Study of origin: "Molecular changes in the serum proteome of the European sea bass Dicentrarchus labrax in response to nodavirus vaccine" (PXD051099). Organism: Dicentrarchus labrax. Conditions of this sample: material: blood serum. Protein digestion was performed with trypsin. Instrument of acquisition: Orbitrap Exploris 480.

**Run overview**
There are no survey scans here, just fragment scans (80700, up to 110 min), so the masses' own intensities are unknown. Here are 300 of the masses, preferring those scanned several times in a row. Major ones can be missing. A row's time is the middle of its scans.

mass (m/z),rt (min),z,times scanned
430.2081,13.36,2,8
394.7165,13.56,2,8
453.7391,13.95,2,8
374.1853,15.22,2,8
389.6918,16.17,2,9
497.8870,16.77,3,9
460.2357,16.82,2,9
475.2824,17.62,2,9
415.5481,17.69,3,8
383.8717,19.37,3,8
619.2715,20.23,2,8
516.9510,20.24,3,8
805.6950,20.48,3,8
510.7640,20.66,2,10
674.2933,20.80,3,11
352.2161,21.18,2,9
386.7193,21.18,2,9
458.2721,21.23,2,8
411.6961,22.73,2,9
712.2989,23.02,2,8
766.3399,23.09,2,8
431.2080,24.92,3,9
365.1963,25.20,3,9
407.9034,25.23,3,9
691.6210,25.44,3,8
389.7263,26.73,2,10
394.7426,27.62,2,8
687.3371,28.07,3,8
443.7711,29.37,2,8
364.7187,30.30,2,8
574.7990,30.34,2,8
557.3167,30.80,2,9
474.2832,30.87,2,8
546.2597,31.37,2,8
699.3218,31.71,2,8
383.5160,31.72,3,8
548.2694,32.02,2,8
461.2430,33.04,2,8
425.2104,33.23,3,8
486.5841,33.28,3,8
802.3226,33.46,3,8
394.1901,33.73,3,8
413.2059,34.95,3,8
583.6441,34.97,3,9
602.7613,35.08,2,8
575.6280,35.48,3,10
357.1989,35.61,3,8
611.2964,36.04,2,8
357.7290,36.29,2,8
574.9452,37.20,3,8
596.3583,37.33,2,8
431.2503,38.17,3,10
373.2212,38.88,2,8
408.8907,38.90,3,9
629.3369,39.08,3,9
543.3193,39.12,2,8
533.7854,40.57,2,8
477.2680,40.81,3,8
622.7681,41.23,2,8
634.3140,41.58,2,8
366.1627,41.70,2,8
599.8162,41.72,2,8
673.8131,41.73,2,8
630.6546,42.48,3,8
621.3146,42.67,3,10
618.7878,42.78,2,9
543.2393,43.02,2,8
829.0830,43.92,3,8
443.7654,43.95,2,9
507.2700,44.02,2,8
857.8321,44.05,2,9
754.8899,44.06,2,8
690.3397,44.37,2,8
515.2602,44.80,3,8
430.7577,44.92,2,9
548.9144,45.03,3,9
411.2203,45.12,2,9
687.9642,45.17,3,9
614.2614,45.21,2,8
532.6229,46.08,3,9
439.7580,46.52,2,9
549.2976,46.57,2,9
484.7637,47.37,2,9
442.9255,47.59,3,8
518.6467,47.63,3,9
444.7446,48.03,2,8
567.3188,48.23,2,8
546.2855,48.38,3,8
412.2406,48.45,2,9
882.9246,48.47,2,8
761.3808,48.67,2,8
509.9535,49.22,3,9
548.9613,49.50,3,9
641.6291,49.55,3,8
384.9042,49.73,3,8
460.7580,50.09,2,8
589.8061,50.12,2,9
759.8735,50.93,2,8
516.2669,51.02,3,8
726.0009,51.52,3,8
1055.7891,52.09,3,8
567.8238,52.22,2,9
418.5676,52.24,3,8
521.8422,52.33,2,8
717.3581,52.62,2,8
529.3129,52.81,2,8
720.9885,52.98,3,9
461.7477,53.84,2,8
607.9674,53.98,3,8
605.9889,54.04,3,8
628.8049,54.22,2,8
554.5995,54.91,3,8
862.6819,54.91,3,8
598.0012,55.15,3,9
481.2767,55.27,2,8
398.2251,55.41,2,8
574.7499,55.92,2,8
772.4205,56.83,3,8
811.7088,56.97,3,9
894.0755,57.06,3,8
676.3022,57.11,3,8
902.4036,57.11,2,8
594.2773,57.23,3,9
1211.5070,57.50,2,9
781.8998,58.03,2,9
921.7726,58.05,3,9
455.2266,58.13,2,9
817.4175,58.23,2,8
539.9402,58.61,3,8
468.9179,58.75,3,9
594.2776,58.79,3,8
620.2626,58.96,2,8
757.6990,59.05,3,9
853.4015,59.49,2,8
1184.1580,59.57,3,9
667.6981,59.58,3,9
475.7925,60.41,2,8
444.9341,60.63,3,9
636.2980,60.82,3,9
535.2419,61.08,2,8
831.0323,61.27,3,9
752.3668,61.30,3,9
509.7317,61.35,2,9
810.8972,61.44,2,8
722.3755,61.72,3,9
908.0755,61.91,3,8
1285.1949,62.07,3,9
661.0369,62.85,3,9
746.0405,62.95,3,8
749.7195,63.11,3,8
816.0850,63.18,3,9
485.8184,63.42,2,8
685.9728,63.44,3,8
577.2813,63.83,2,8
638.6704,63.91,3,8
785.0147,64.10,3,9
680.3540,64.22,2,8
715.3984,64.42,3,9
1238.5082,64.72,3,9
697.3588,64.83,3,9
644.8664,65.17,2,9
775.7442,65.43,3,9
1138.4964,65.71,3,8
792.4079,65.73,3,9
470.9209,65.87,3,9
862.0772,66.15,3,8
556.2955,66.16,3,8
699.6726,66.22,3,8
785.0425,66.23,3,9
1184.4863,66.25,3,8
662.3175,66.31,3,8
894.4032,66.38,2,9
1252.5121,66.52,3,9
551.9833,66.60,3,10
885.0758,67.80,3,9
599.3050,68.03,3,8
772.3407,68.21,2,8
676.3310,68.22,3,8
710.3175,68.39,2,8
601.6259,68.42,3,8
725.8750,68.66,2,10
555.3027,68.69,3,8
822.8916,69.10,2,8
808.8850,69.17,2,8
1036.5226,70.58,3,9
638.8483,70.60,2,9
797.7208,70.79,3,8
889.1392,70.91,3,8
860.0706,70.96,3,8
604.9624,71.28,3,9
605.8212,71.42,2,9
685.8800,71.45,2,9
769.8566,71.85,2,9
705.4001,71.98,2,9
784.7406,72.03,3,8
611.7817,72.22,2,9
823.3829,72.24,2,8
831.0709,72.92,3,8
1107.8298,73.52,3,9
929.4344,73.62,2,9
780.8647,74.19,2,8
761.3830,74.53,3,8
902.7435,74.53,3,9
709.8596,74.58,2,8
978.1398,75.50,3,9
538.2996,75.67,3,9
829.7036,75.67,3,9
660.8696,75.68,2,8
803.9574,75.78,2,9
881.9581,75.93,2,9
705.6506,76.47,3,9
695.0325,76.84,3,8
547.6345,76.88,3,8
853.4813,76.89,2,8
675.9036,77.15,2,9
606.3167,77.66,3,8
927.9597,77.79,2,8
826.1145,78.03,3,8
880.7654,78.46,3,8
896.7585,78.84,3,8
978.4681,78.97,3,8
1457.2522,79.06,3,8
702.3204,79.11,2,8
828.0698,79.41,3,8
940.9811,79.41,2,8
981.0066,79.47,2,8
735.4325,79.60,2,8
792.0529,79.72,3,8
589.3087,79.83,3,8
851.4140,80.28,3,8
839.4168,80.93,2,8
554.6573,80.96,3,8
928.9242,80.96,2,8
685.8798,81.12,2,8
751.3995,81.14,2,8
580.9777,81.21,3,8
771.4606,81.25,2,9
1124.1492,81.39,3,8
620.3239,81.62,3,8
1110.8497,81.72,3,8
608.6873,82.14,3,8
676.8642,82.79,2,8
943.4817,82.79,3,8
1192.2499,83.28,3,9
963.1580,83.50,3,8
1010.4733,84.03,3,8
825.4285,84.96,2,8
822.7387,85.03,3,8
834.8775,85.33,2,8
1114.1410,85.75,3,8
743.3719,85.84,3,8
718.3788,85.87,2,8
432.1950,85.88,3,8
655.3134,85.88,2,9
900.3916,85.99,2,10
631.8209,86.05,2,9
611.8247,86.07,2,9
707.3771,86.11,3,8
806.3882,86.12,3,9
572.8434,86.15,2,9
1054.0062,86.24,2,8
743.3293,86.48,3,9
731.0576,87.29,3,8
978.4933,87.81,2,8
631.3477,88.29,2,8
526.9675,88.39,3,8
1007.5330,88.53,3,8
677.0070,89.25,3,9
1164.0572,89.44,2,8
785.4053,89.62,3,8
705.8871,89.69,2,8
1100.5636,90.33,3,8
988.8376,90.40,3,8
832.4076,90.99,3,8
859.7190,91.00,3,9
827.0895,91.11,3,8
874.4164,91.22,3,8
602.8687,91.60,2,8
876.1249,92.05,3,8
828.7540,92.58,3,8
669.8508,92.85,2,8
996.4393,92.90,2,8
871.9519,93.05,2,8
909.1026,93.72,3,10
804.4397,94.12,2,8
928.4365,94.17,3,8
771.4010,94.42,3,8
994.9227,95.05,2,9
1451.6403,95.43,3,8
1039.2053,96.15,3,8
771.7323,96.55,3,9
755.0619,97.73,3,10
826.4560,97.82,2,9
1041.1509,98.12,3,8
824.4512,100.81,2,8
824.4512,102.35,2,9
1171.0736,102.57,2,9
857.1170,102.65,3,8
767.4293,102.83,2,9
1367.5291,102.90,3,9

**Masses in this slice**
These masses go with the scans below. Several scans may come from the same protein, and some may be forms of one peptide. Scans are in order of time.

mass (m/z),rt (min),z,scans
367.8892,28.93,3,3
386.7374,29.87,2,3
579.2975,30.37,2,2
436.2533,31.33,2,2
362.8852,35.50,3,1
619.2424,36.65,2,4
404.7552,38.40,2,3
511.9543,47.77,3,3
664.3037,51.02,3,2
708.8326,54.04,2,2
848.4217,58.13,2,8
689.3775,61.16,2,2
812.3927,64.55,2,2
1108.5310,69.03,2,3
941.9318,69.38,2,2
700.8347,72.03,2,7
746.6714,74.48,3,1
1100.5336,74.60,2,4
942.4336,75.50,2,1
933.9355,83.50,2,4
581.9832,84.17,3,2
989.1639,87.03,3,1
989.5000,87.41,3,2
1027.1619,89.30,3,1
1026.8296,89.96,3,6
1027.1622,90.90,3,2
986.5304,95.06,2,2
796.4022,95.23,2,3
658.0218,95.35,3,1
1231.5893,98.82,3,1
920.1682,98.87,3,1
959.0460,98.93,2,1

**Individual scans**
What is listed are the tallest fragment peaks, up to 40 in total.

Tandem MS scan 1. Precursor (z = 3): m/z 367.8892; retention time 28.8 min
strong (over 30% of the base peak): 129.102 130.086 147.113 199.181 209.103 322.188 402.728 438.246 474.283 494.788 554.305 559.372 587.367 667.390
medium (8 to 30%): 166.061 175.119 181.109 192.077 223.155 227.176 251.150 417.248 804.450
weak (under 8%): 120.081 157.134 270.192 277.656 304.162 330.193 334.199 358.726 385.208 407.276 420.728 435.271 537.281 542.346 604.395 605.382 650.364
What each peak is: 554.305: y4 | 667.390: y5 | 209.103: internal AH | 402.728: y6^2 | 438.246: y7^2 | 199.181: a2 | 322.188: internal LAH | 494.788: y8^2 | 175.119: y1 | 223.155: internal HI-CO | 417.248: y3 | 251.150: internal HI | 181.109: internal AH-CO | 804.450: y6 | 227.176: b2 | 304.162: y2 | 334.199: y5^2 | 330.193: y8^3 | 435.271: b4 | 277.656: y4^2 | 407.276: a4 | 650.364: y5-NH3 | 537.281: y4-NH3
Proposed peptide: LLAHIHLER
How sure: very high
Other contenders: none
Protein: Insulin-like growth factor binding protein, acid labile subunit (A0A8C4ISS9)

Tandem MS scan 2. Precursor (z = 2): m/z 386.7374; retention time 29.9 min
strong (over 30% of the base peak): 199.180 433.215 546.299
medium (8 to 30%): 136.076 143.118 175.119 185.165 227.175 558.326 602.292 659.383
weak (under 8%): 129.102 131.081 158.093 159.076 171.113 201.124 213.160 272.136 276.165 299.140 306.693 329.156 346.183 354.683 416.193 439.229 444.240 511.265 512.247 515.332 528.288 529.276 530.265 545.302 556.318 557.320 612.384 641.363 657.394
What each peak is: 546.299: y5 | 199.180: a2 | 433.215: y4 | 227.175: b2 | 659.383: y6 | 175.119: y1 | 346.183: y3 | 529.276: y5-NH3 | 528.288: y5-H2O | 416.193: y4-NH3 | 272.136: y2-NH3 | 158.093: y1-NH3 | 201.124: internal LS | 329.156: y3-NH3
Proposed peptide: LLLSGNR
How sure: high
Other contenders: none
Protein: Insulin-like growth factor binding protein, acid labile subunit (A0A8C4ISS9)

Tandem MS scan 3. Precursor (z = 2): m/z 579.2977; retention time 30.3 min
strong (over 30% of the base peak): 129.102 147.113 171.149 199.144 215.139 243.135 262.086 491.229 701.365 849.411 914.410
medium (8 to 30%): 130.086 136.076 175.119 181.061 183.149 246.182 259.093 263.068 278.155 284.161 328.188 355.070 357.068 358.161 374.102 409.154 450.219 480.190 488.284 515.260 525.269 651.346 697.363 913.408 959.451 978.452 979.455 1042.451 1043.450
What each peak is: 491.229: y4 | 171.149: a2 | 147.113: y1 | 701.365: y6 | 129.102: y1-H2O | 199.144: b2 | 959.451: y8 | 130.086: y1-NH3 | 328.188: b3
Proposed peptide: VVEEPIPC(+57.02)SK
How sure: very high
Other contenders: none
Protein: Insulin-like growth factor binding protein, acid labile subunit (A0A8C4ISS9)
Likely also present: LEDM(+15.99)YNQVK [z=2] - 243.135: b2 | 246.182: y2 | 358.161: b3 | 488.284: y4 | 651.346: y5 | 913.408: y7 | 1042.451: y8

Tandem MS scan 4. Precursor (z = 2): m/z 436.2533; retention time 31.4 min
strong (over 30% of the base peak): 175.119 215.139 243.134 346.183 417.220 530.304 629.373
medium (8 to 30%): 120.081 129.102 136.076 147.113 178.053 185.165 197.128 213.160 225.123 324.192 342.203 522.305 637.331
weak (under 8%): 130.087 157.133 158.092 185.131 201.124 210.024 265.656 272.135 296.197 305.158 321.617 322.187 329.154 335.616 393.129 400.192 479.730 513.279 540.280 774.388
What each peak is: 530.304: y5 | 417.220: y4 | 215.139: a2 | 629.373: y6 | 243.134: b2 | 346.183: y3 | 175.119: y1 | 185.165: internal LV-CO | 324.192: b3-H2O | 225.123: b2-H2O | 213.160: internal LV | 342.203: b3 | 158.092: y1-NH3 | 400.192: y4-NH3 | 513.279: y5-NH3 | 272.135: y2-NH3 | 329.154: y3-NH3 | 265.656: y5^2
Proposed peptide: ELVLAGNR
How sure: moderate
Other contenders: none
Protein: Insulin-like growth factor binding protein, acid labile subunit (A0A8C4ISS9), if the peptide is right

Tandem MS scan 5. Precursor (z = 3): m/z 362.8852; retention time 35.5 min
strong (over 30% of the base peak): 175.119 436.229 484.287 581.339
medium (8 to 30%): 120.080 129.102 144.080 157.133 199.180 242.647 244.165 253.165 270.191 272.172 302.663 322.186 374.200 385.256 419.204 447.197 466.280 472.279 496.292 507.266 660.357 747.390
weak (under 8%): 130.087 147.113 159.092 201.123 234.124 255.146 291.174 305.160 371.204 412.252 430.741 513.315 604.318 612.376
What each peak is: 199.180: a2 | 747.390: y6 | 129.102: y1-H2O | 374.200: y6^2 | 660.357: y5 | 147.113: y1 | 159.092: immonium W | 430.741: y7^2 | 130.087: y1-NH3
Proposed peptide: LLLSGNRWK
How sure: very high
Other contenders: none
Protein: Insulin-like growth factor binding protein, acid labile subunit (A0A8C4ISS9)
Likely also present: LRVDPANFR [z=3] - 175.119: y1 | 270.191: b2 | 322.186: y2 | 436.229: y3 | 484.287: b4 | 507.266: y4 | 581.339: b5 | 604.318: y5

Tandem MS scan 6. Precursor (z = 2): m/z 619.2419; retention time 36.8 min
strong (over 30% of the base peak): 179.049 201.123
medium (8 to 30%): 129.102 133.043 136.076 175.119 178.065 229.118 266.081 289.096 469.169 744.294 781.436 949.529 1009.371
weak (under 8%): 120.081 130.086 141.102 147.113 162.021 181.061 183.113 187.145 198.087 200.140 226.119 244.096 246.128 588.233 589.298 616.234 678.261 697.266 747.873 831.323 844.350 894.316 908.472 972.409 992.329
What each peak is: 201.123: a2 | 179.049: y1 | 266.081: y2 | 1009.371: y8 | 133.043: immonium C(cam) | 229.118: b2 | 469.169: internal DSEH | 972.409: b8 | 844.350: b7 | 120.081: immonium F | 992.329: y8-NH3 | 678.261: y5
Proposed peptide: DIDSEHFQSC(+57.02)
How sure: very high
Other contenders: none
Protein: Insulin-like growth factor binding protein, acid labile subunit (A0A8C4ISS9)

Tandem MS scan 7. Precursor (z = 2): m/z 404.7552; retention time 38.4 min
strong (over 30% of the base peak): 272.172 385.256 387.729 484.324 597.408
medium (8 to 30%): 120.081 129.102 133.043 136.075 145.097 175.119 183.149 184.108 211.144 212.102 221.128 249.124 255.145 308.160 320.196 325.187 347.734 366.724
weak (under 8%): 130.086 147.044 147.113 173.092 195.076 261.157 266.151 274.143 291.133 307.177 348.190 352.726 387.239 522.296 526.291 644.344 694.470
What each peak is: 484.324: y4 | 597.408: y5 | 385.256: y3 | 272.172: y2 | 347.734: y6^2 | 183.149: internal PL-CO | 175.119: y1 | 308.160: b3-NH3 | 255.145: y2-NH3 | 325.187: b3 | 211.144: internal PL | 212.102: b2 | 184.108: a2 | 195.076: b2-NH3 | 307.177: b3-H2O
Proposed peptide: NPLVIPR
How sure: very high
Other contenders: none
Protein: Insulin-like growth factor binding protein, acid labile subunit (A0A8C4ISS9)

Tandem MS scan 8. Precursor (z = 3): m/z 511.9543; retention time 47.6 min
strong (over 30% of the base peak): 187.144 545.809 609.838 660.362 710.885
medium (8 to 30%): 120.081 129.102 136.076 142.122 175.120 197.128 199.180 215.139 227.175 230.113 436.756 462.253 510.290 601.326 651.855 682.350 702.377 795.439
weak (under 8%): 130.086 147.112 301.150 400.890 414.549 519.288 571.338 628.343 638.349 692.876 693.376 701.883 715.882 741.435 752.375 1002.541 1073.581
What each peak is: 660.362: y12^2 | 710.885: y13^2 | 545.809: y10^2 | 609.838: y11^2 | 187.144: a2 | 510.290: y9^2 | 601.326: y11-NH3^2 | 175.120: y1 | 215.139: b2 | 230.113: internal TQ | 120.081: immonium F | 436.756: y8^2 | 197.128: b2-H2O | 702.377: y13-NH3^2 | 651.855: y12-NH3^2 | 701.883: y13-H2O^2 | 301.150: internal TQA | 741.435: y7-NH3 | 1073.581: y10-NH3 | 1002.541: y9-NH3
Proposed peptide: ITTQAFNGLSGLRR
How sure: very high
Other contenders: none
Protein: Insulin-like growth factor binding protein, acid labile subunit (A0A8C4ISS9)

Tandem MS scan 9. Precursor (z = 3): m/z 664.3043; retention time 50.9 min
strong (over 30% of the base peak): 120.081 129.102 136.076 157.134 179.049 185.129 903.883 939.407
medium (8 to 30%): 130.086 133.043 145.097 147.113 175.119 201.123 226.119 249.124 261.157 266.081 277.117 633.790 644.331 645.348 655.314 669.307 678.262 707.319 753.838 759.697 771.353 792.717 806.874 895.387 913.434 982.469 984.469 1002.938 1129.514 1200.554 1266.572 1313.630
Against scan 6, the neutral mass is about 753.42 Da heavier. Recurring here: scan 6's y1, y2 and y5.
What each peak is: 157.134: a2 | 120.081: immonium F | 185.129: b2 | 939.407: y16^2 | 903.883: y15^2 | 179.049: y1 | 266.081: y2 | 895.387: y15-NH3^2 | 753.838: y12^2 | 1313.630: b12 | 678.262: y5 | 133.043: immonium C(cam)
Proposed peptide: LAGQDLRDIDSEHFQSC(+57.02)
How sure: high
Other contenders: none
Protein: Insulin-like growth factor binding protein, acid labile subunit (A0A8C4ISS9)

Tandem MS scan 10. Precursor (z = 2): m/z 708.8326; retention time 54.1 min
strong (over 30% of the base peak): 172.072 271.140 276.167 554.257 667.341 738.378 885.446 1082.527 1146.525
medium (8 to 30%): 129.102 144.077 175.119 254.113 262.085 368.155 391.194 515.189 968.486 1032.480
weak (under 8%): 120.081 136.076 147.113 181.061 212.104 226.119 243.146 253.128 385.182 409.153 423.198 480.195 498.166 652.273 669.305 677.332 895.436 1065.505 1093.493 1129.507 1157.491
What each peak is: 276.167: y2 | 172.072: b2 | 738.378: y6 | 885.446: y7 | 1082.527: y9-CH4SO | 554.257: y4 | 271.140: b3 | 667.341: y5 | 1146.525: y9 | 262.085: internal NM(+15.99) | 968.486: y8-CH4SO | 144.077: a2 | 391.194: y3 | 1032.480: y8 | 175.119: y1 | 254.113: b3-NH3 | 515.189: b5-NH3 | 368.155: b4-NH3 | 409.153: internal NM(+15.99)F | 253.128: b3-H2O | 136.076: immonium Y | 480.195: internal NM(+15.99)FA | 385.182: b4 | 120.081: immonium F | 243.146: a3 | 1129.507: y9-NH3
Proposed peptide: NGVNM(+15.99)FAIYDTR
How sure: very high
Other contenders: none
Protein: C1q domain-containing protein (LOC127368400, A0A8P4KRU9)

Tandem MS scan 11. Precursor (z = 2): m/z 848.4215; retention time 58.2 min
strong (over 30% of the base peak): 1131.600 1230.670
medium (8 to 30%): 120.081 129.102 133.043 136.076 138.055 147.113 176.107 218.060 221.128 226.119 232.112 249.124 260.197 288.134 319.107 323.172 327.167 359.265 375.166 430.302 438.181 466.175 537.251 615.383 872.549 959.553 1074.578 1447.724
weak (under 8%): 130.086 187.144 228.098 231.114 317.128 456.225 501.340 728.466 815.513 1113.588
What each peak is: 1131.600: y12 | 1230.670: y13 | 959.553: y10 | 120.081: immonium F | 129.102: y1-H2O | 218.060: internal GC(+57.02) | 221.128: a2 | 249.124: b2 | 1074.578: y11 | 147.113: y1 | 466.175: b4 | 260.197: y2 | 133.043: immonium C(cam) | 288.134: b3-H2O | 1447.724: y15 | 438.181: a4 | 319.107: internal TGC(+57.02) | 615.383: y6 | 430.302: y4 | 359.265: y3 | 501.340: y5 | 130.086: y1-NH3 | 231.114: b2-H2O | 317.128: internal GC(+57.02)V | 1113.588: y12-H2O | 728.466: y7
Proposed peptide: FTGC(+57.02)VGDSGSLNAAVLK
How sure: very high
Other contenders: none
Protein: C1q domain-containing protein (LOC127368400, A0A8P4KRU9)

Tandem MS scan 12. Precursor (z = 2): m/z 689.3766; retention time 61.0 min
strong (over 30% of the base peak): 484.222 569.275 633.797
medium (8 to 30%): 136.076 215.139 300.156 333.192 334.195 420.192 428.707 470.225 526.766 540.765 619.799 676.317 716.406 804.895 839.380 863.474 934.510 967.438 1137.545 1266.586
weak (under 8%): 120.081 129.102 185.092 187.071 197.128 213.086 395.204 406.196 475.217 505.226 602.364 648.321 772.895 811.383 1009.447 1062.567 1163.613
What each peak is: 934.510: y9 | 215.139: b2 | 863.474: y8 | 716.406: y7 | 197.128: b2-H2O | 1163.613: y11 | 1062.567: y10 | 120.081: immonium F | 602.364: y6
Proposed peptide: ITTQAFNGLSGLR
How sure: very high
Other contenders: none
Protein: Insulin-like growth factor binding protein, acid labile subunit (A0A8C4ISS9)

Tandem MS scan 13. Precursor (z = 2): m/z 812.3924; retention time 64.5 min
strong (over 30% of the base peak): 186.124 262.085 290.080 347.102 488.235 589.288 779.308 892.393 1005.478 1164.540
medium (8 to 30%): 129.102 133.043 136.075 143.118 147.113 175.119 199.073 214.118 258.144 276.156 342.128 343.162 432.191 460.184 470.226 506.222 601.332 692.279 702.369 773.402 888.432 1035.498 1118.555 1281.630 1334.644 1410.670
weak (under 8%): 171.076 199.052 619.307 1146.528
What each peak is: 779.308: y6 | 1005.478: y8 | 186.124: a2 | 892.393: y7 | 214.118: b2 | 343.162: b3 | 133.043: immonium C(cam) | 1118.555: y9 | 1410.670: y11 | 1281.630: y10 | 506.222: b4 | 692.279: y5 | 136.075: immonium Y | 175.119: y1 | 619.307: b5
Proposed peptide: NVEYLLLSNNEC(+57.02)R
How sure: very high
Other contenders: none
Protein: Insulin-like growth factor binding protein, acid labile subunit (A0A8C4ISS9)
Likely also present: C(+57.02)EGIEFDAITPDEK [z=2] - 147.113: y1 | 276.156: y2 | 290.080: b2 | 347.102: b3 | 460.184: b4 | 488.235: y4 | 702.369: y6 | 773.402: y7 | 888.432: y8 | 1035.498: y9 | 1164.540: y10 | 1334.644: y12

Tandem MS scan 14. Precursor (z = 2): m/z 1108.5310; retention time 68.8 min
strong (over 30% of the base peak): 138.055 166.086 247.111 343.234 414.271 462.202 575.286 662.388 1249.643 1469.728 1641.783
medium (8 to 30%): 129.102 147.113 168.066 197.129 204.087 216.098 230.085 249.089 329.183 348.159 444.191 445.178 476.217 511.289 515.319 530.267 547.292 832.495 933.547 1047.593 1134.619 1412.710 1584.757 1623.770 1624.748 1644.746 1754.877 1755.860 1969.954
What each peak is: 1641.783: y16 | 343.234: y3 | 247.111: b2 | 662.388: y6 | 1469.728: y14 | 1249.643: y12 | 462.202: b4 | 575.286: b5 | 414.271: y4 | 216.098: internal TN | 1134.619: y11 | 515.319: y5 | 348.159: b3 | 147.113: y1 | 1584.757: y15 | 444.191: b4-H2O | 832.495: y8 | 547.292: a5 | 933.547: y9 | 1412.710: y13 | 1754.877: y17 | 476.217: internal M(+15.99)TNI | 1623.770: y16-H2O | 1624.748: y16-NH3 | 511.289: b5-CH4SO | 249.089: internal M(+15.99)T | 329.183: internal TNI | 1047.593: y10 | 1969.954: y19 | 445.178: b4-NH3 | 197.129: internal PV | 129.102: y1-H2O
Proposed peptide: VM(+15.99)TNIGDGYDSNTGIFTAPVK
How sure: very high
Other contenders: none
Protein: C1q domain-containing protein (LOC127368400, A0A8P4KRU9)

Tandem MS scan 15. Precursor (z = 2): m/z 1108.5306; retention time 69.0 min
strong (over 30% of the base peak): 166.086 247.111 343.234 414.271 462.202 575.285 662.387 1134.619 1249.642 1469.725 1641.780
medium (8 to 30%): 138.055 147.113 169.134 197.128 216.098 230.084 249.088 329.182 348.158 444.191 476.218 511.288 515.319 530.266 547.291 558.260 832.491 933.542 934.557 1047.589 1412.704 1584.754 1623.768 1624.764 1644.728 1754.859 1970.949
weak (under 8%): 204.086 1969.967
Same precursor as scan 14 and at about the same time. Recurring here: scan 14's y11, y12, y13, y14, y15, y16, y17 and y19.
What each peak is: 1641.780: y16 | 343.234: y3 | 247.111: b2 | 662.387: y6 | 1469.725: y14 | 1249.642: y12 | 462.202: b4 | 414.271: y4 | 575.285: b5 | 1134.619: y11 | 216.098: internal TN | 515.319: y5 | 1584.754: y15 | 832.491: y8 | 147.113: y1 | 444.191: b4-H2O | 348.158: b3 | 1754.859: y17 | 547.291: a5 | 933.542: y9 | 1412.704: y13 | 476.218: internal M(+15.99)TNI | 1047.589: y10 | 1624.764: y16-H2O M+1 | 329.182: internal TNI | 249.088: internal M(+15.99)T | 511.288: b5-CH4SO | 1623.768: y16-H2O | 197.128: internal PV | 558.260: b5-NH3 | 169.134: internal PV-CO | 1969.967: y19
Proposed peptide: VM(+15.99)TNIGDGYDSNTGIFTAPVK
How sure: very high
Other contenders: none
Protein: C1q domain-containing protein (LOC127368400, A0A8P4KRU9)

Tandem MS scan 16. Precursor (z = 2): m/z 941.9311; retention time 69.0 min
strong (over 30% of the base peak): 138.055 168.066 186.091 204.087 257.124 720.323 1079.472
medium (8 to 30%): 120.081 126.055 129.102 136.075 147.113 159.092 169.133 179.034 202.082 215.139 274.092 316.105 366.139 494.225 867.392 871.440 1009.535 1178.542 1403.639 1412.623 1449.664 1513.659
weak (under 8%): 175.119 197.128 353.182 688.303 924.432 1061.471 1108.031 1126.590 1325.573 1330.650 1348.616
What each peak is: 1079.472: y9 | 257.124: b3 | 720.323: y6 | 867.392: y7 | 129.102: y1-H2O | 1178.542: y10 | 147.113: y1 | 1513.659: y13 | 120.081: immonium F | 215.139: internal LT | 494.225: y4 | 1449.664: y13-CH4SO | 169.133: internal VP-CO | 1348.616: y12-CH4SO | 1325.573: y11 | 1061.471: y9-H2O | 688.303: b7-NH3 | 197.128: internal VP | 353.182: b4-NH3
Proposed peptide: ANALTSM(+15.99)VPDFPESMEK
How sure: very high
Other contenders: none
Protein: Insulin-like growth factor binding protein, acid labile subunit (A0A8C4ISS9)

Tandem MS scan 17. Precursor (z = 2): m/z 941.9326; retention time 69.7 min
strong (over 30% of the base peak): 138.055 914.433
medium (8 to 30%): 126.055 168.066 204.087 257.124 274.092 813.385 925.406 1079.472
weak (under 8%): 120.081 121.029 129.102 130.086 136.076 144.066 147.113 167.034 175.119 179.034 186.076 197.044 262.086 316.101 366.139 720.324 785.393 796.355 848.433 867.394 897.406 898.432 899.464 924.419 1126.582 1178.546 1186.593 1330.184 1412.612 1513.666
The same precursor as scan 16. Recurring here: that scan's b3, y1, y6, y7, y9, y10 and y13.
What each peak is: 1079.472: y9 | 257.124: b3 | 720.324: y6 | 897.406: y16-H2O^2 | 129.102: y1-H2O | 867.394: y7 | 147.113: y1 | 120.081: immonium F | 1178.546: y10 | 1513.666: y13 | 1412.612: y12 | 130.086: y1-NH3
Proposed peptide: ANALTSM(+15.99)VPDFPESMEK
How sure: very high
Other contenders: none
Protein: Insulin-like growth factor binding protein, acid labile subunit (A0A8C4ISS9)

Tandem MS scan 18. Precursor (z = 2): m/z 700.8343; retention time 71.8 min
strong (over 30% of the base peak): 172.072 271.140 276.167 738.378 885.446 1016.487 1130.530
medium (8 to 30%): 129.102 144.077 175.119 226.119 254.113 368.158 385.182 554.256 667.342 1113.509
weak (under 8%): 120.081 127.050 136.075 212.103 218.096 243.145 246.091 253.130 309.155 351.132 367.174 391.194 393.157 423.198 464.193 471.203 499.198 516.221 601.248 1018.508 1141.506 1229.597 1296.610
Relative to scan 10, this peptide measures about 16.00 Da lighter. Recurring here: that scan's b4, y1, y2, y3, y4, y5, y6 and y7. Shifted by that mass: that scan's y8 to 1016.487, y9 to 1130.530.
What each peak is: 1130.530: y9 | 276.167: y2 | 172.072: b2 | 885.446: y7 | 738.378: y6 | 271.140: b3 | 1016.487: y8 | 667.342: y5 | 554.256: y4 | 144.077: a2 | 254.113: b3-NH3 | 175.119: y1 | 368.158: b4-NH3 | 385.182: b4 | 1113.509: y9-NH3 | 246.091: internal NM | 253.130: b3-H2O | 120.081: immonium F | 391.194: y3 | 243.145: a3 | 218.096: internal NM-CO | 393.157: internal NMF | 516.221: b5 | 499.198: b5-NH3 | 1229.597: y10 | 464.193: internal NMFA | 136.075: immonium Y | 367.174: b4-H2O
Proposed peptide: NGVNMFAIYDTR
How sure: very high
Other contenders: none
Protein: C1q domain-containing protein (LOC127368400, A0A8P4KRU9)

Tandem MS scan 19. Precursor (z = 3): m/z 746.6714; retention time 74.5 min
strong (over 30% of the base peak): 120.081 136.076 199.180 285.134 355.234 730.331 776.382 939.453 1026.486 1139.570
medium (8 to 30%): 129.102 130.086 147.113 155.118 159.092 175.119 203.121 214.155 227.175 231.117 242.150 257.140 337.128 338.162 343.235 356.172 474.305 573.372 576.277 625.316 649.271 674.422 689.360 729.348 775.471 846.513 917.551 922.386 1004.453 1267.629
What each peak is: 120.081: immonium F | 136.076: immonium Y | 203.121: a2 | 129.102: y1-H2O | 775.471: y7 | 147.113: y1 | 231.117: b2 | 1004.453: y19^2 | 130.086: y1-NH3 | 343.235: y3
Proposed peptide: VMTNIGDGYDSNTGIFTAPVK + a calcium ion in place of two protons (+37.947 Da) (site open)
How sure: low
Other contenders: none
Protein: C1q domain-containing protein (LOC127368400, A0A8P4KRU9), if the peptide is right

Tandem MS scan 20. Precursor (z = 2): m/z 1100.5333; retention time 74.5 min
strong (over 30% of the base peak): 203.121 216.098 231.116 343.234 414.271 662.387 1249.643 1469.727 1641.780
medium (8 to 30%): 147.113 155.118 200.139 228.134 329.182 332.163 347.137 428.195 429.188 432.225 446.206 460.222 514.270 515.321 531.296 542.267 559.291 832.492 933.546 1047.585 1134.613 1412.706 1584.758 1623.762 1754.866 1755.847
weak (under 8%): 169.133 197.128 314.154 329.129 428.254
Relative to scan 15, the neutral mass is about 15.99 Da lighter. Shared peaks include scan 15's y10, y11, y12, y13, y14, y15, y16 and y17. Shifted by that mass: that scan's b2 to 231.116, b3 to 332.163, b4 to 446.206, b5 to 559.291.
What each peak is: 1641.780: y16 | 343.234: y3 | 216.098: internal TN | 662.387: y6 | 231.116: b2 | 1469.727: y14 | 203.121: a2 | 1249.643: y12 | 414.271: y4 | 1134.613: y11 | 446.206: b4 | 515.321: y5 | 559.291: b5 | 428.195: b4-H2O | 832.492: y8 | 329.182: internal TNI | 1584.758: y15 | 147.113: y1 | 347.137: internal MTN | 200.139: internal NI-CO | 933.546: y9 | 531.296: a5 | 1754.866: y17 | 332.163: b3 | 460.222: internal MTNI | 1412.706: y13 | 1047.585: y10 | 228.134: internal NI | 1623.762: y16-H2O | 542.267: b5-NH3 | 314.154: b3-H2O | 197.128: internal PV | 169.133: internal PV-CO | 329.129: internal MTN-H2O
Proposed peptide: VMTNIGDGYDSNTGIFTAPVK
How sure: very high
Other contenders: none
Protein: C1q domain-containing protein (LOC127368400, A0A8P4KRU9)

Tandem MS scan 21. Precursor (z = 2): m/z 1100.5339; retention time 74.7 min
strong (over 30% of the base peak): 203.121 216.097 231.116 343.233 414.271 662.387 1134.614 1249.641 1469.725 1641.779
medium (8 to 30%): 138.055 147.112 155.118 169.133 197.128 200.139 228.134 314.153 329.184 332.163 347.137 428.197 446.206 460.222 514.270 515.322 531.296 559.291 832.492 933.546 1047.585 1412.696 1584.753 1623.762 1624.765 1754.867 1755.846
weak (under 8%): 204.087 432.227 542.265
Same precursor as scan 20 and at about the same time. Recurring here: that scan's y10, y11, y12, y13, y14, y15, y16 and y17.
What each peak is: 1641.779: y16 | 343.233: y3 | 216.097: internal TN | 662.387: y6 | 231.116: b2 | 1249.641: y12 | 1469.725: y14 | 203.121: a2 | 414.271: y4 | 1134.614: y11 | 446.206: b4 | 515.322: y5 | 1584.753: y15 | 832.492: y8 | 559.291: b5 | 428.197: b4-H2O | 329.184: internal TNI | 147.112: y1 | 200.139: internal NI-CO | 531.296: a5 | 332.163: b3 | 347.137: internal MTN | 1412.696: y13 | 933.546: y9 | 1754.867: y17 | 460.222: internal MTNI | 1624.765: y16-H2O M+1 | 228.134: internal NI | 1047.585: y10 | 197.128: internal PV | 1623.762: y16-H2O | 314.153: b3-H2O | 169.133: internal PV-CO | 542.265: b5-NH3
Proposed peptide: VMTNIGDGYDSNTGIFTAPVK
How sure: very high
Other contenders: none
Protein: C1q domain-containing protein (LOC127368400, A0A8P4KRU9)

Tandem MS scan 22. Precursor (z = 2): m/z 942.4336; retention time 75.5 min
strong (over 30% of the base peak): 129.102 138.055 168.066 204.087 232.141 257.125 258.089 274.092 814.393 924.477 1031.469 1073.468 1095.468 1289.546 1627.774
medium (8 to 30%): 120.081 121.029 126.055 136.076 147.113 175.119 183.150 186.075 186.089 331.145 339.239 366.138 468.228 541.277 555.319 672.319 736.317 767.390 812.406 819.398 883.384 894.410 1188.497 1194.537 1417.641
What each peak is: 1095.468: y9 | 129.102: y1-H2O | 257.125: b3 | 1031.469: y9-CH4SO | 736.317: y6 | 883.384: y7 | 672.319: y6-CH4SO | 147.113: y1 | 120.081: immonium F | 1194.537: y10 | 186.089: b2
Proposed peptide: ANALTSMVPDFPESM(+15.99)EK with an M+1 precursor
How sure: high
Other contenders: none
Protein: Insulin-like growth factor binding protein, acid labile subunit (A0A8C4ISS9)

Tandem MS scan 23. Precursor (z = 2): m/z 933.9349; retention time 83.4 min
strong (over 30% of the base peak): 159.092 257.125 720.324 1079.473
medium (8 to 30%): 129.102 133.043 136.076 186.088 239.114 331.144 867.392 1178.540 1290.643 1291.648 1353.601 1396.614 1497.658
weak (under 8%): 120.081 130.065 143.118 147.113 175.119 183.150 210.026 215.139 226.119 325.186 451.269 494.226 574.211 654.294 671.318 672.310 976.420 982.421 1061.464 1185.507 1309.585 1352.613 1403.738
Compared with scan 16, the neutral mass is about 15.99 Da lighter. Shared peaks include that scan's b3, y1, y4, y6, y7, y9 and y10. Moved by the same mass: that scan's y11 to 1309.585, y13 to 1497.658.
What each peak is: 1079.473: y9 | 257.125: b3 | 720.324: y6 | 186.088: b2 | 867.392: y7 | 1178.540: y10 | 1497.658: y13 | 1396.614: y12 | 129.102: y1-H2O | 239.114: b3-H2O | 120.081: immonium F | 1309.585: y11 | 494.226: y4 | 671.318: b7-H2O | 215.139: internal LT | 147.113: y1 | 982.421: y8 | 1061.464: y9-H2O
Proposed peptide: ANALTSMVPDFPESMEK
How sure: very high
Other contenders: none
Protein: Insulin-like growth factor binding protein, acid labile subunit (A0A8C4ISS9)

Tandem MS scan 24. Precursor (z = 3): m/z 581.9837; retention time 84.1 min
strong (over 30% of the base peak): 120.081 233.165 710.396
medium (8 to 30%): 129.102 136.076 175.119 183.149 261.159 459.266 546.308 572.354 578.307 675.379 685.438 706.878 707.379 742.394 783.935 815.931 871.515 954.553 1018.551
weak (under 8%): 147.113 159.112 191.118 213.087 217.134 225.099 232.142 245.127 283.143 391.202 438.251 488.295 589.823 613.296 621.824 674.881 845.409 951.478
What each peak is: 120.081: immonium F | 233.165: a2 | 710.396: y13-CH4SO^2 | 742.394: y13^2 | 871.515: y7 | 261.159: b2 | 954.553: y8-CH4SO | 572.354: y5 | 459.266: y4 | 685.438: y6 | 175.119: y1 | 1018.551: y8 | 815.931: y14^2 | 707.379: y12^2 M+1 | 706.878: y12^2 | 783.935: y14-CH4SO^2 | 578.307: y9^2 | 546.308: y9-CH4SO^2 | 675.379: y12-CH4SO^2 M+1 | 674.881: y12-CH4SO^2 | 225.099: internal SH | 589.823: y10-CH4SO^2 | 621.824: y10^2 | 232.142: y2
Proposed peptide: LFAGLSHM(+15.99)WLLNLGR
How sure: very high
Other contenders: none
Protein: Insulin-like growth factor binding protein, acid labile subunit (A0A8C4ISS9)

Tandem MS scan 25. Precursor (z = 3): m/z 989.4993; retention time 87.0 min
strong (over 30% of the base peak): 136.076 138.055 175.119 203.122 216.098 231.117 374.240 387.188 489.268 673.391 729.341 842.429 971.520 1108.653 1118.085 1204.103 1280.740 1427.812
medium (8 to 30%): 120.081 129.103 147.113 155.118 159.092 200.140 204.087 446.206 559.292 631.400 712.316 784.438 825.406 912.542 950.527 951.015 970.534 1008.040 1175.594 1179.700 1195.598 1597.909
What each peak is: 1204.103: y22^2 | 1108.653: y9 | 216.098: internal TN | 1427.812: y12 | 203.122: a2 | 231.117: b2 | 1118.085: y20^2 | 136.076: immonium Y | 175.119: y1 | 1280.740: y11 | 1179.700: y10 | 120.081: immonium F | 784.438: y6 | 950.527: y17^2 | 446.206: b4 | 1175.594: y21^2 | 1008.040: y18^2 | 1597.909: y14 | 1195.598: y22-NH3^2 | 559.292: b5 | 912.542: y7
Proposed peptide: VMTNIGDGYDSNTGIFTAPVKGLYYIR with an M+1 precursor
How sure: very high
Other contenders: none
Protein: C1q domain-containing protein (LOC127368400, A0A8P4KRU9)

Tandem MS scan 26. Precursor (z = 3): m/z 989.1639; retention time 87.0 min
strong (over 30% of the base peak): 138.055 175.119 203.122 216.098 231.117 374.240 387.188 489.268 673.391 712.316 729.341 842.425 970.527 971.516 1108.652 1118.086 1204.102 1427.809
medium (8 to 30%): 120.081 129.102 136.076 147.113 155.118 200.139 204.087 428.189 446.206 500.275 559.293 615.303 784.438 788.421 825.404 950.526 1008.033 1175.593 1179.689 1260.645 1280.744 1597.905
Compared with scan 21, this peptide measures about 765.42 Da heavier. Recurring here: that scan's b2, b4 and b5. Shifted by that mass: scan 21's y3 to 1108.652 (y9 here), y4 to 1179.689 (y10 here), y5 to 1280.744 (y11 here), y6 to 1427.809 (y12 here), y8 to 1597.905 (y14 here).
What each peak is: 1204.102: y22^2 | 1108.652: y9 | 216.098: internal TN | 1427.809: y12 | 203.122: a2 | 231.117: b2 | 1118.086: y20^2 | 175.119: y1 | 1280.744: y11 | 1179.689: y10 | 120.081: immonium F | 136.076: immonium Y | 950.526: y17^2 | 784.438: y6 | 446.206: b4 | 1008.033: y18^2 | 1175.593: y21^2 | 1260.645: y23^2 | 1597.905: y14 | 559.293: b5
Proposed peptide: VMTNIGDGYDSNTGIFTAPVKGLYYIR
How sure: very high
Other contenders: none
Protein: C1q domain-containing protein (LOC127368400, A0A8P4KRU9)

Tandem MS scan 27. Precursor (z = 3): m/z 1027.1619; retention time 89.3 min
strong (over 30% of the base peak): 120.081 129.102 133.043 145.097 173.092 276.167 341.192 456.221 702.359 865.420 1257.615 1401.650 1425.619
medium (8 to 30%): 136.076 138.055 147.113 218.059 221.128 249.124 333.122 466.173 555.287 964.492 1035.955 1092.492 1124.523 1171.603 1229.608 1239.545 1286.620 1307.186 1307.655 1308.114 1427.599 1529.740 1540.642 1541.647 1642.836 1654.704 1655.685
What each peak is: 133.043: immonium C(cam) | 120.081: immonium F | 276.167: y2 | 1401.650: y12 | 1257.615: y24^2 | 1286.620: y11 | 1229.608: y10 | 221.128: a2 | 249.124: b2 | 1529.740: y13 | 136.076: immonium Y | 466.173: b4 | 1171.603: y22^2 | 1642.836: y14
Proposed peptide: FTGC(+57.02)VGDSGSLNAAVLKN(+0.98)GVNMFAIYDTR with an M+1 precursor
How sure: moderate
Other contenders: none
Protein: C1q domain-containing protein (LOC127368400, A0A8P4KRU9), if the peptide is right

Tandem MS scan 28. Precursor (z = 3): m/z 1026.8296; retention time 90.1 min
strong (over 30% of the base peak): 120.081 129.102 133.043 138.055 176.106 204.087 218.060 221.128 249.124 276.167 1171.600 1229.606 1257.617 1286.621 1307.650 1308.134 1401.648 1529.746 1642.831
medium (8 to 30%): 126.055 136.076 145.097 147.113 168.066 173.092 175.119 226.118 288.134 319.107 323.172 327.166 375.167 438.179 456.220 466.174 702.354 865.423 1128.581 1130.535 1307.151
Relative to scan 11, this peptide measures about 1382.64 Da heavier. Shared peaks include that scan's b2 and b4. Shifted by that mass: that scan's y1 to 1529.746 (y13 here), y2 to 1642.831 (y14 here).
What each peak is: 276.167: y2 | 1257.617: y24^2 | 1401.648: y12 | 120.081: immonium F | 133.043: immonium C(cam) | 1286.621: y11 | 1307.650: y25^2 M+1 | 221.128: a2 | 1229.606: y10 | 1171.600: y22^2 | 249.124: b2 | 1529.746: y13 | 218.060: internal GC(+57.02) | 1642.831: y14 | 288.134: b3-H2O | 136.076: immonium Y | 1307.151: y25^2 | 466.174: b4 | 438.179: a4 | 1130.535: y9 | 175.119: y1 | 319.107: internal TGC(+57.02)
Proposed peptide: FTGC(+57.02)VGDSGSLNAAVLKN(+0.98)GVNMFAIYDTR
How sure: high
Other contenders: none
Protein: C1q domain-containing protein (LOC127368400, A0A8P4KRU9)

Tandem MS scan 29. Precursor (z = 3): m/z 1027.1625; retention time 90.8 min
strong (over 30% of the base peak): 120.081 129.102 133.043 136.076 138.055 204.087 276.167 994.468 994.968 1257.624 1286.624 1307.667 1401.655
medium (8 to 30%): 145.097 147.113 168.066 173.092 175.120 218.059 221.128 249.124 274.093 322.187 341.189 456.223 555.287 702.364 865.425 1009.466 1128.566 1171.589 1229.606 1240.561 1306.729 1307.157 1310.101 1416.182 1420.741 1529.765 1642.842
What each peak is: 120.081: immonium F | 1257.624: y24^2 | 1401.655: y12 | 1307.667: y25^2 M+1 | 276.167: y2 | 133.043: immonium C(cam) | 1286.624: y11 | 136.076: immonium Y | 1171.589: y22^2 | 221.128: a2 | 1229.606: y10 | 175.120: y1 | 1307.157: y25^2 | 1642.842: y14 | 249.124: b2
Proposed peptide: FTGC(+57.02)VGDSGSLNAAVLKN(+0.98)GVNMFAIYDTR with an M+1 precursor
How sure: moderate
Other contenders: none
Protein: C1q domain-containing protein (LOC127368400, A0A8P4KRU9), if the peptide is right

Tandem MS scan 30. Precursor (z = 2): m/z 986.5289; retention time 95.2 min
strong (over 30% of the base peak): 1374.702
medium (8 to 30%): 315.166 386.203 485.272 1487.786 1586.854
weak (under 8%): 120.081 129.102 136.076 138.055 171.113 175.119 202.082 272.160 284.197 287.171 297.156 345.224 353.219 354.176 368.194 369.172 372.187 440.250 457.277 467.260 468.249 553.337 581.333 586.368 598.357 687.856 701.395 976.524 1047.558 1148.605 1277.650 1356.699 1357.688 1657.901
What each peak is: 1374.702: y12 | 386.203: b4 | 1487.786: y13 | 315.166: b3 | 485.272: b5 | 1586.854: y14 | 297.156: b3-H2O | 467.260: b5-H2O | 202.082: b2 | 1657.901: y15 | 586.368: y5 | 1148.605: y10 | 976.524: y8 | 1047.558: y9 | 468.249: b5-NH3 | 687.856: y12^2 | 457.277: a5 | 284.197: internal IAV | 175.119: y1 | 368.194: b4-H2O | 1277.650: y11 | 272.160: internal SIA | 171.113: internal AV | 1356.699: y12-H2O | 345.224: y3 | 598.357: b6 | 701.395: y6 | 120.081: immonium F | 287.171: a3 | 581.333: b6-NH3
Proposed peptide: NSIAVLPETAFQDLQGLR
How sure: very high
Other contenders: none
Protein: Insulin-like growth factor binding protein, acid labile subunit (A0A8C4ISS9)

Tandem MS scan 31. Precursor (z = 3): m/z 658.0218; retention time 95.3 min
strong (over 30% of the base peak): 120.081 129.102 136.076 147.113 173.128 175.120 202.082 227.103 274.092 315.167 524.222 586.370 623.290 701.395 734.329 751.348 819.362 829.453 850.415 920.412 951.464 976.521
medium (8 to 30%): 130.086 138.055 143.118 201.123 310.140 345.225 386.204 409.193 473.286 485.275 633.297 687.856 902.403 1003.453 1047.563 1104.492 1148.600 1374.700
The same neutral mass as scan 30, in a different charge state and at about the same time. The peaks in common include scan 30's y3, y5, y6, y8, y9, y10, y12 and y12^2.
What each peak is: 120.081: immonium F | 976.521: y8 | 701.395: y6 | 829.453: y7 | 202.082: b2 | 315.167: b3 | 586.370: y5 | 173.128: internal SI-CO | 175.120: y1 | 227.103: internal PE | 345.225: y3 | 386.204: b4 | 201.123: internal SI | 687.856: y12^2 | 1047.563: y9 | 1148.600: y10 | 485.275: b5 | 1374.700: y12 | 473.286: y4
Proposed peptide: NSIAVLPETAFQDLQGLR
How sure: very high
Other contenders: none
Protein: Insulin-like growth factor binding protein, acid labile subunit (A0A8C4ISS9)

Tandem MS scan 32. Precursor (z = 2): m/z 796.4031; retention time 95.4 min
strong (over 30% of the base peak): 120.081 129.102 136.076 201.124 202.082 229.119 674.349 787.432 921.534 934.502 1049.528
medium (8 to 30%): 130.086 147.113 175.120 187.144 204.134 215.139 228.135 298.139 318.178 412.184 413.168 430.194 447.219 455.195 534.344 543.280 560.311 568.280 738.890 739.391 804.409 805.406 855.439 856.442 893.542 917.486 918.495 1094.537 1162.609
What each peak is: 201.124: a2 | 1049.528: y9 | 229.119: b2 | 120.081: immonium F | 674.349: y6 | 934.502: y8 | 129.102: y1-H2O | 787.432: y7 | 202.082: internal SN | 318.178: y3 | 1162.609: y10 | 739.391: y13^2 M+1 | 412.184: b4-H2O | 147.113: y1 | 430.194: b4 | 543.280: b5 | 447.219: y4 | 560.311: y5 | 228.135: internal NL | 738.890: y13^2 | 130.086: y1-NH3 | 204.134: y2 | 298.139: b3-H2O | 413.168: b4-NH3
Proposed peptide: DLSNLDFLNLENGK
How sure: very high
Other contenders: none
Protein: Insulin-like growth factor binding protein, acid labile subunit (A0A8C4ISS9)

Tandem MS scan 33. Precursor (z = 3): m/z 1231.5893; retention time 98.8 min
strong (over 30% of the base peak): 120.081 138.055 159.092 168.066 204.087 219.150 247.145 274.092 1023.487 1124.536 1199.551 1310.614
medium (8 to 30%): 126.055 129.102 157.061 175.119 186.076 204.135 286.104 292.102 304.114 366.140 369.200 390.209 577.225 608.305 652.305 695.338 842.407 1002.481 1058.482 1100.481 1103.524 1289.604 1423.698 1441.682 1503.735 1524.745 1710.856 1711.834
What each peak is: 120.081: immonium F | 1310.614: y11 | 1124.536: y10 | 159.092: immonium W | 1023.487: y9 | 1199.551: b13 | 1524.745: y13 | 390.209: y3 | 1100.481: b12 | 1710.856: y15 | 652.305: y5 | 1423.698: y12 | 175.119: y1 | 1441.682: b15
Proposed peptide: GTHGSGSNGMTLVLEQGDQISVTLWTGNSIFDQSR
How sure: high
Other contenders: none
Protein: C1q domain-containing protein (LOC127368400, A0A8P4KRU9)

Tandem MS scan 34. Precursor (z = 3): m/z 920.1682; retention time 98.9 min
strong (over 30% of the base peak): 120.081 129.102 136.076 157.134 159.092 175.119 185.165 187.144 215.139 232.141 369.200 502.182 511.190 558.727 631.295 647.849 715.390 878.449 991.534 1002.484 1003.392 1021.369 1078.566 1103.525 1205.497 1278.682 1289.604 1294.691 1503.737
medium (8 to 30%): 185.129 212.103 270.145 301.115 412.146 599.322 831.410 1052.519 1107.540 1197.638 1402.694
What each peak is: 878.449: y7 | 1078.566: y9 | 120.081: immonium F | 136.076: immonium Y | 175.119: y1 | 185.165: a2 | 715.390: y6 | 991.534: y8 | 1278.682: y11 | 270.145: internal PAT
Proposed peptide: VIPATIFQNTPNLASLSLYNNQLAR
How sure: high
Other contenders: none
Protein: Insulin-like growth factor binding protein, acid labile subunit (A0A8C4ISS9)

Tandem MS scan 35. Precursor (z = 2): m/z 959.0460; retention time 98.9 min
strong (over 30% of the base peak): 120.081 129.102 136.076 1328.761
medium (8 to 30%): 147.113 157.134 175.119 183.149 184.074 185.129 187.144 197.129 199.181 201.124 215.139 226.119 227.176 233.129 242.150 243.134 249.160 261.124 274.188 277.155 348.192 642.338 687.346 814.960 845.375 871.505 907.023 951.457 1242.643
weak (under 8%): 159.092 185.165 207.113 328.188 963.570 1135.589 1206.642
What each peak is: 136.076: immonium Y | 120.081: immonium F | 1328.761: y11 | 129.102: y1-H2O | 348.192: b3 | 215.139: internal EL-CO | 185.129: b2 | 249.160: internal YL-CO | 157.134: a2 | 147.113: y1 | 242.150: internal LQ | 277.155: internal YL | 226.119: internal QP | 243.134: internal EL
Proposed peptide: LAYLQPQLFQNLVELK
How sure: high
Other contenders: none
Protein: Insulin-like growth factor binding protein, acid labile subunit (A0A8C4ISS9)

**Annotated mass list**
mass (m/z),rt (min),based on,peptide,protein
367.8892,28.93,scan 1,LLAHIHLER,"Insulin-like growth factor binding protein, acid labile subunit (A0A8C4ISS9)"
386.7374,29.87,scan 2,LLLSGNR,"Insulin-like growth factor binding protein, acid labile subunit (A0A8C4ISS9)"
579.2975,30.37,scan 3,VVEEPIPC(+57.02)SK,"Insulin-like growth factor binding protein, acid labile subunit (A0A8C4ISS9)"
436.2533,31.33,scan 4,ELVLAGNR (uncertain),"Insulin-like growth factor binding protein, acid labile subunit (A0A8C4ISS9), if the peptide is right"
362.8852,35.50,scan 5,LLLSGNRWK,"Insulin-like growth factor binding protein, acid labile subunit (A0A8C4ISS9)"
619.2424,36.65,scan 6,DIDSEHFQSC(+57.02),"Insulin-like growth factor binding protein, acid labile subunit (A0A8C4ISS9)"
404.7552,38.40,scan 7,NPLVIPR,"Insulin-like growth factor binding protein, acid labile subunit (A0A8C4ISS9)"
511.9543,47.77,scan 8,ITTQAFNGLSGLRR,"Insulin-like growth factor binding protein, acid labile subunit (A0A8C4ISS9)"
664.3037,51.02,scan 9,LAGQDLRDIDSEHFQSC(+57.02),"Insulin-like growth factor binding protein, acid labile subunit (A0A8C4ISS9)"
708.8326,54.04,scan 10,NGVNM(+15.99)FAIYDTR,C1q domain-containing protein (A0A8P4KRU9)
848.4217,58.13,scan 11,FTGC(+57.02)VGDSGSLNAAVLK,C1q domain-containing protein (A0A8P4KRU9)
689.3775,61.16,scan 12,ITTQAFNGLSGLR,"Insulin-like growth factor binding protein, acid labile subunit (A0A8C4ISS9)"
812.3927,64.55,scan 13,NVEYLLLSNNEC(+57.02)R,"Insulin-like growth factor binding protein, acid labile subunit (A0A8C4ISS9)"
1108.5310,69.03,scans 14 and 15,VM(+15.99)TNIGDGYDSNTGIFTAPVK,C1q domain-containing protein (A0A8P4KRU9)
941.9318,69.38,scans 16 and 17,ANALTSM(+15.99)VPDFPESMEK,"Insulin-like growth factor binding protein, acid labile subunit (A0A8C4ISS9)"
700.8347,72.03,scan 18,NGVNMFAIYDTR,C1q domain-containing protein (A0A8P4KRU9)
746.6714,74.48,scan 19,VMTNIGDGYDSNTGIFTAPVK with a calcium ion in place of two protons (+37.947 Da) (unlocalised) (only a guess),"C1q domain-containing protein (A0A8P4KRU9), if the peptide is right"
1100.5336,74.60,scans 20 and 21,VMTNIGDGYDSNTGIFTAPVK,C1q domain-containing protein (A0A8P4KRU9)
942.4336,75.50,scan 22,ANALTSMVPDFPESM(+15.99)EK with an M+1 precursor,"Insulin-like growth factor binding protein, acid labile subunit (A0A8C4ISS9)"
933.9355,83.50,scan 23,ANALTSMVPDFPESMEK,"Insulin-like growth factor binding protein, acid labile subunit (A0A8C4ISS9)"
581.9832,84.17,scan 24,LFAGLSHM(+15.99)WLLNLGR,"Insulin-like growth factor binding protein, acid labile subunit (A0A8C4ISS9)"
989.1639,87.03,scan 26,VMTNIGDGYDSNTGIFTAPVKGLYYIR,C1q domain-containing protein (A0A8P4KRU9)
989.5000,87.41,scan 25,VMTNIGDGYDSNTGIFTAPVKGLYYIR with an M+1 precursor,C1q domain-containing protein (A0A8P4KRU9)
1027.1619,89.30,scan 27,FTGC(+57.02)VGDSGSLNAAVLKN(+0.98)GVNMFAIYDTR with an M+1 precursor (uncertain),"C1q domain-containing protein (A0A8P4KRU9), if the peptide is right"
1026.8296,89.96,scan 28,FTGC(+57.02)VGDSGSLNAAVLKN(+0.98)GVNMFAIYDTR,C1q domain-containing protein (A0A8P4KRU9)
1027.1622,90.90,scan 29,FTGC(+57.02)VGDSGSLNAAVLKN(+0.98)GVNMFAIYDTR with an M+1 precursor (uncertain),"C1q domain-containing protein (A0A8P4KRU9), if the peptide is right"
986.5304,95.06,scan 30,NSIAVLPETAFQDLQGLR,"Insulin-like growth factor binding protein, acid labile subunit (A0A8C4ISS9)"
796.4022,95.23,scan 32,DLSNLDFLNLENGK,"Insulin-like growth factor binding protein, acid labile subunit (A0A8C4ISS9)"
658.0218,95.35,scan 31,NSIAVLPETAFQDLQGLR,"Insulin-like growth factor binding protein, acid labile subunit (A0A8C4ISS9)"
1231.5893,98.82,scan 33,GTHGSGSNGMTLVLEQGDQISVTLWTGNSIFDQSR,C1q domain-containing protein (A0A8P4KRU9)
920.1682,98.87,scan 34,VIPATIFQNTPNLASLSLYNNQLAR,"Insulin-like growth factor binding protein, acid labile subunit (A0A8C4ISS9)"
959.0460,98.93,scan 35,LAYLQPQLFQNLVELK,"Insulin-like growth factor binding protein, acid labile subunit (A0A8C4ISS9)"

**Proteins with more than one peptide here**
- Scans 1, 2, 3, 5, 6, 7, 8, 9, 12, 13, 16, 17, 22, 23, 24, 30, 31, 32, 34 and 35: 16 peptides of Insulin-like growth factor binding protein, acid labile subunit (A0A8C4ISS9). These scans cover residues 60-69, 122-135, 149-157, 162-186, 191-223, 232-247, 427-440, 485-497, 518-543, 558-564 and 593-609 of its 609 residues. Scan 4 may belong here too.
- Scans 10, 11, 14, 15, 18, 20, 21, 25, 26, 28 and 33: 6 peptides of C1q domain-containing protein (LOC127368400, A0A8P4KRU9). These scans cover residues 95-185 of its 197 residues. Scans 19, 27 and 29 may belong here too.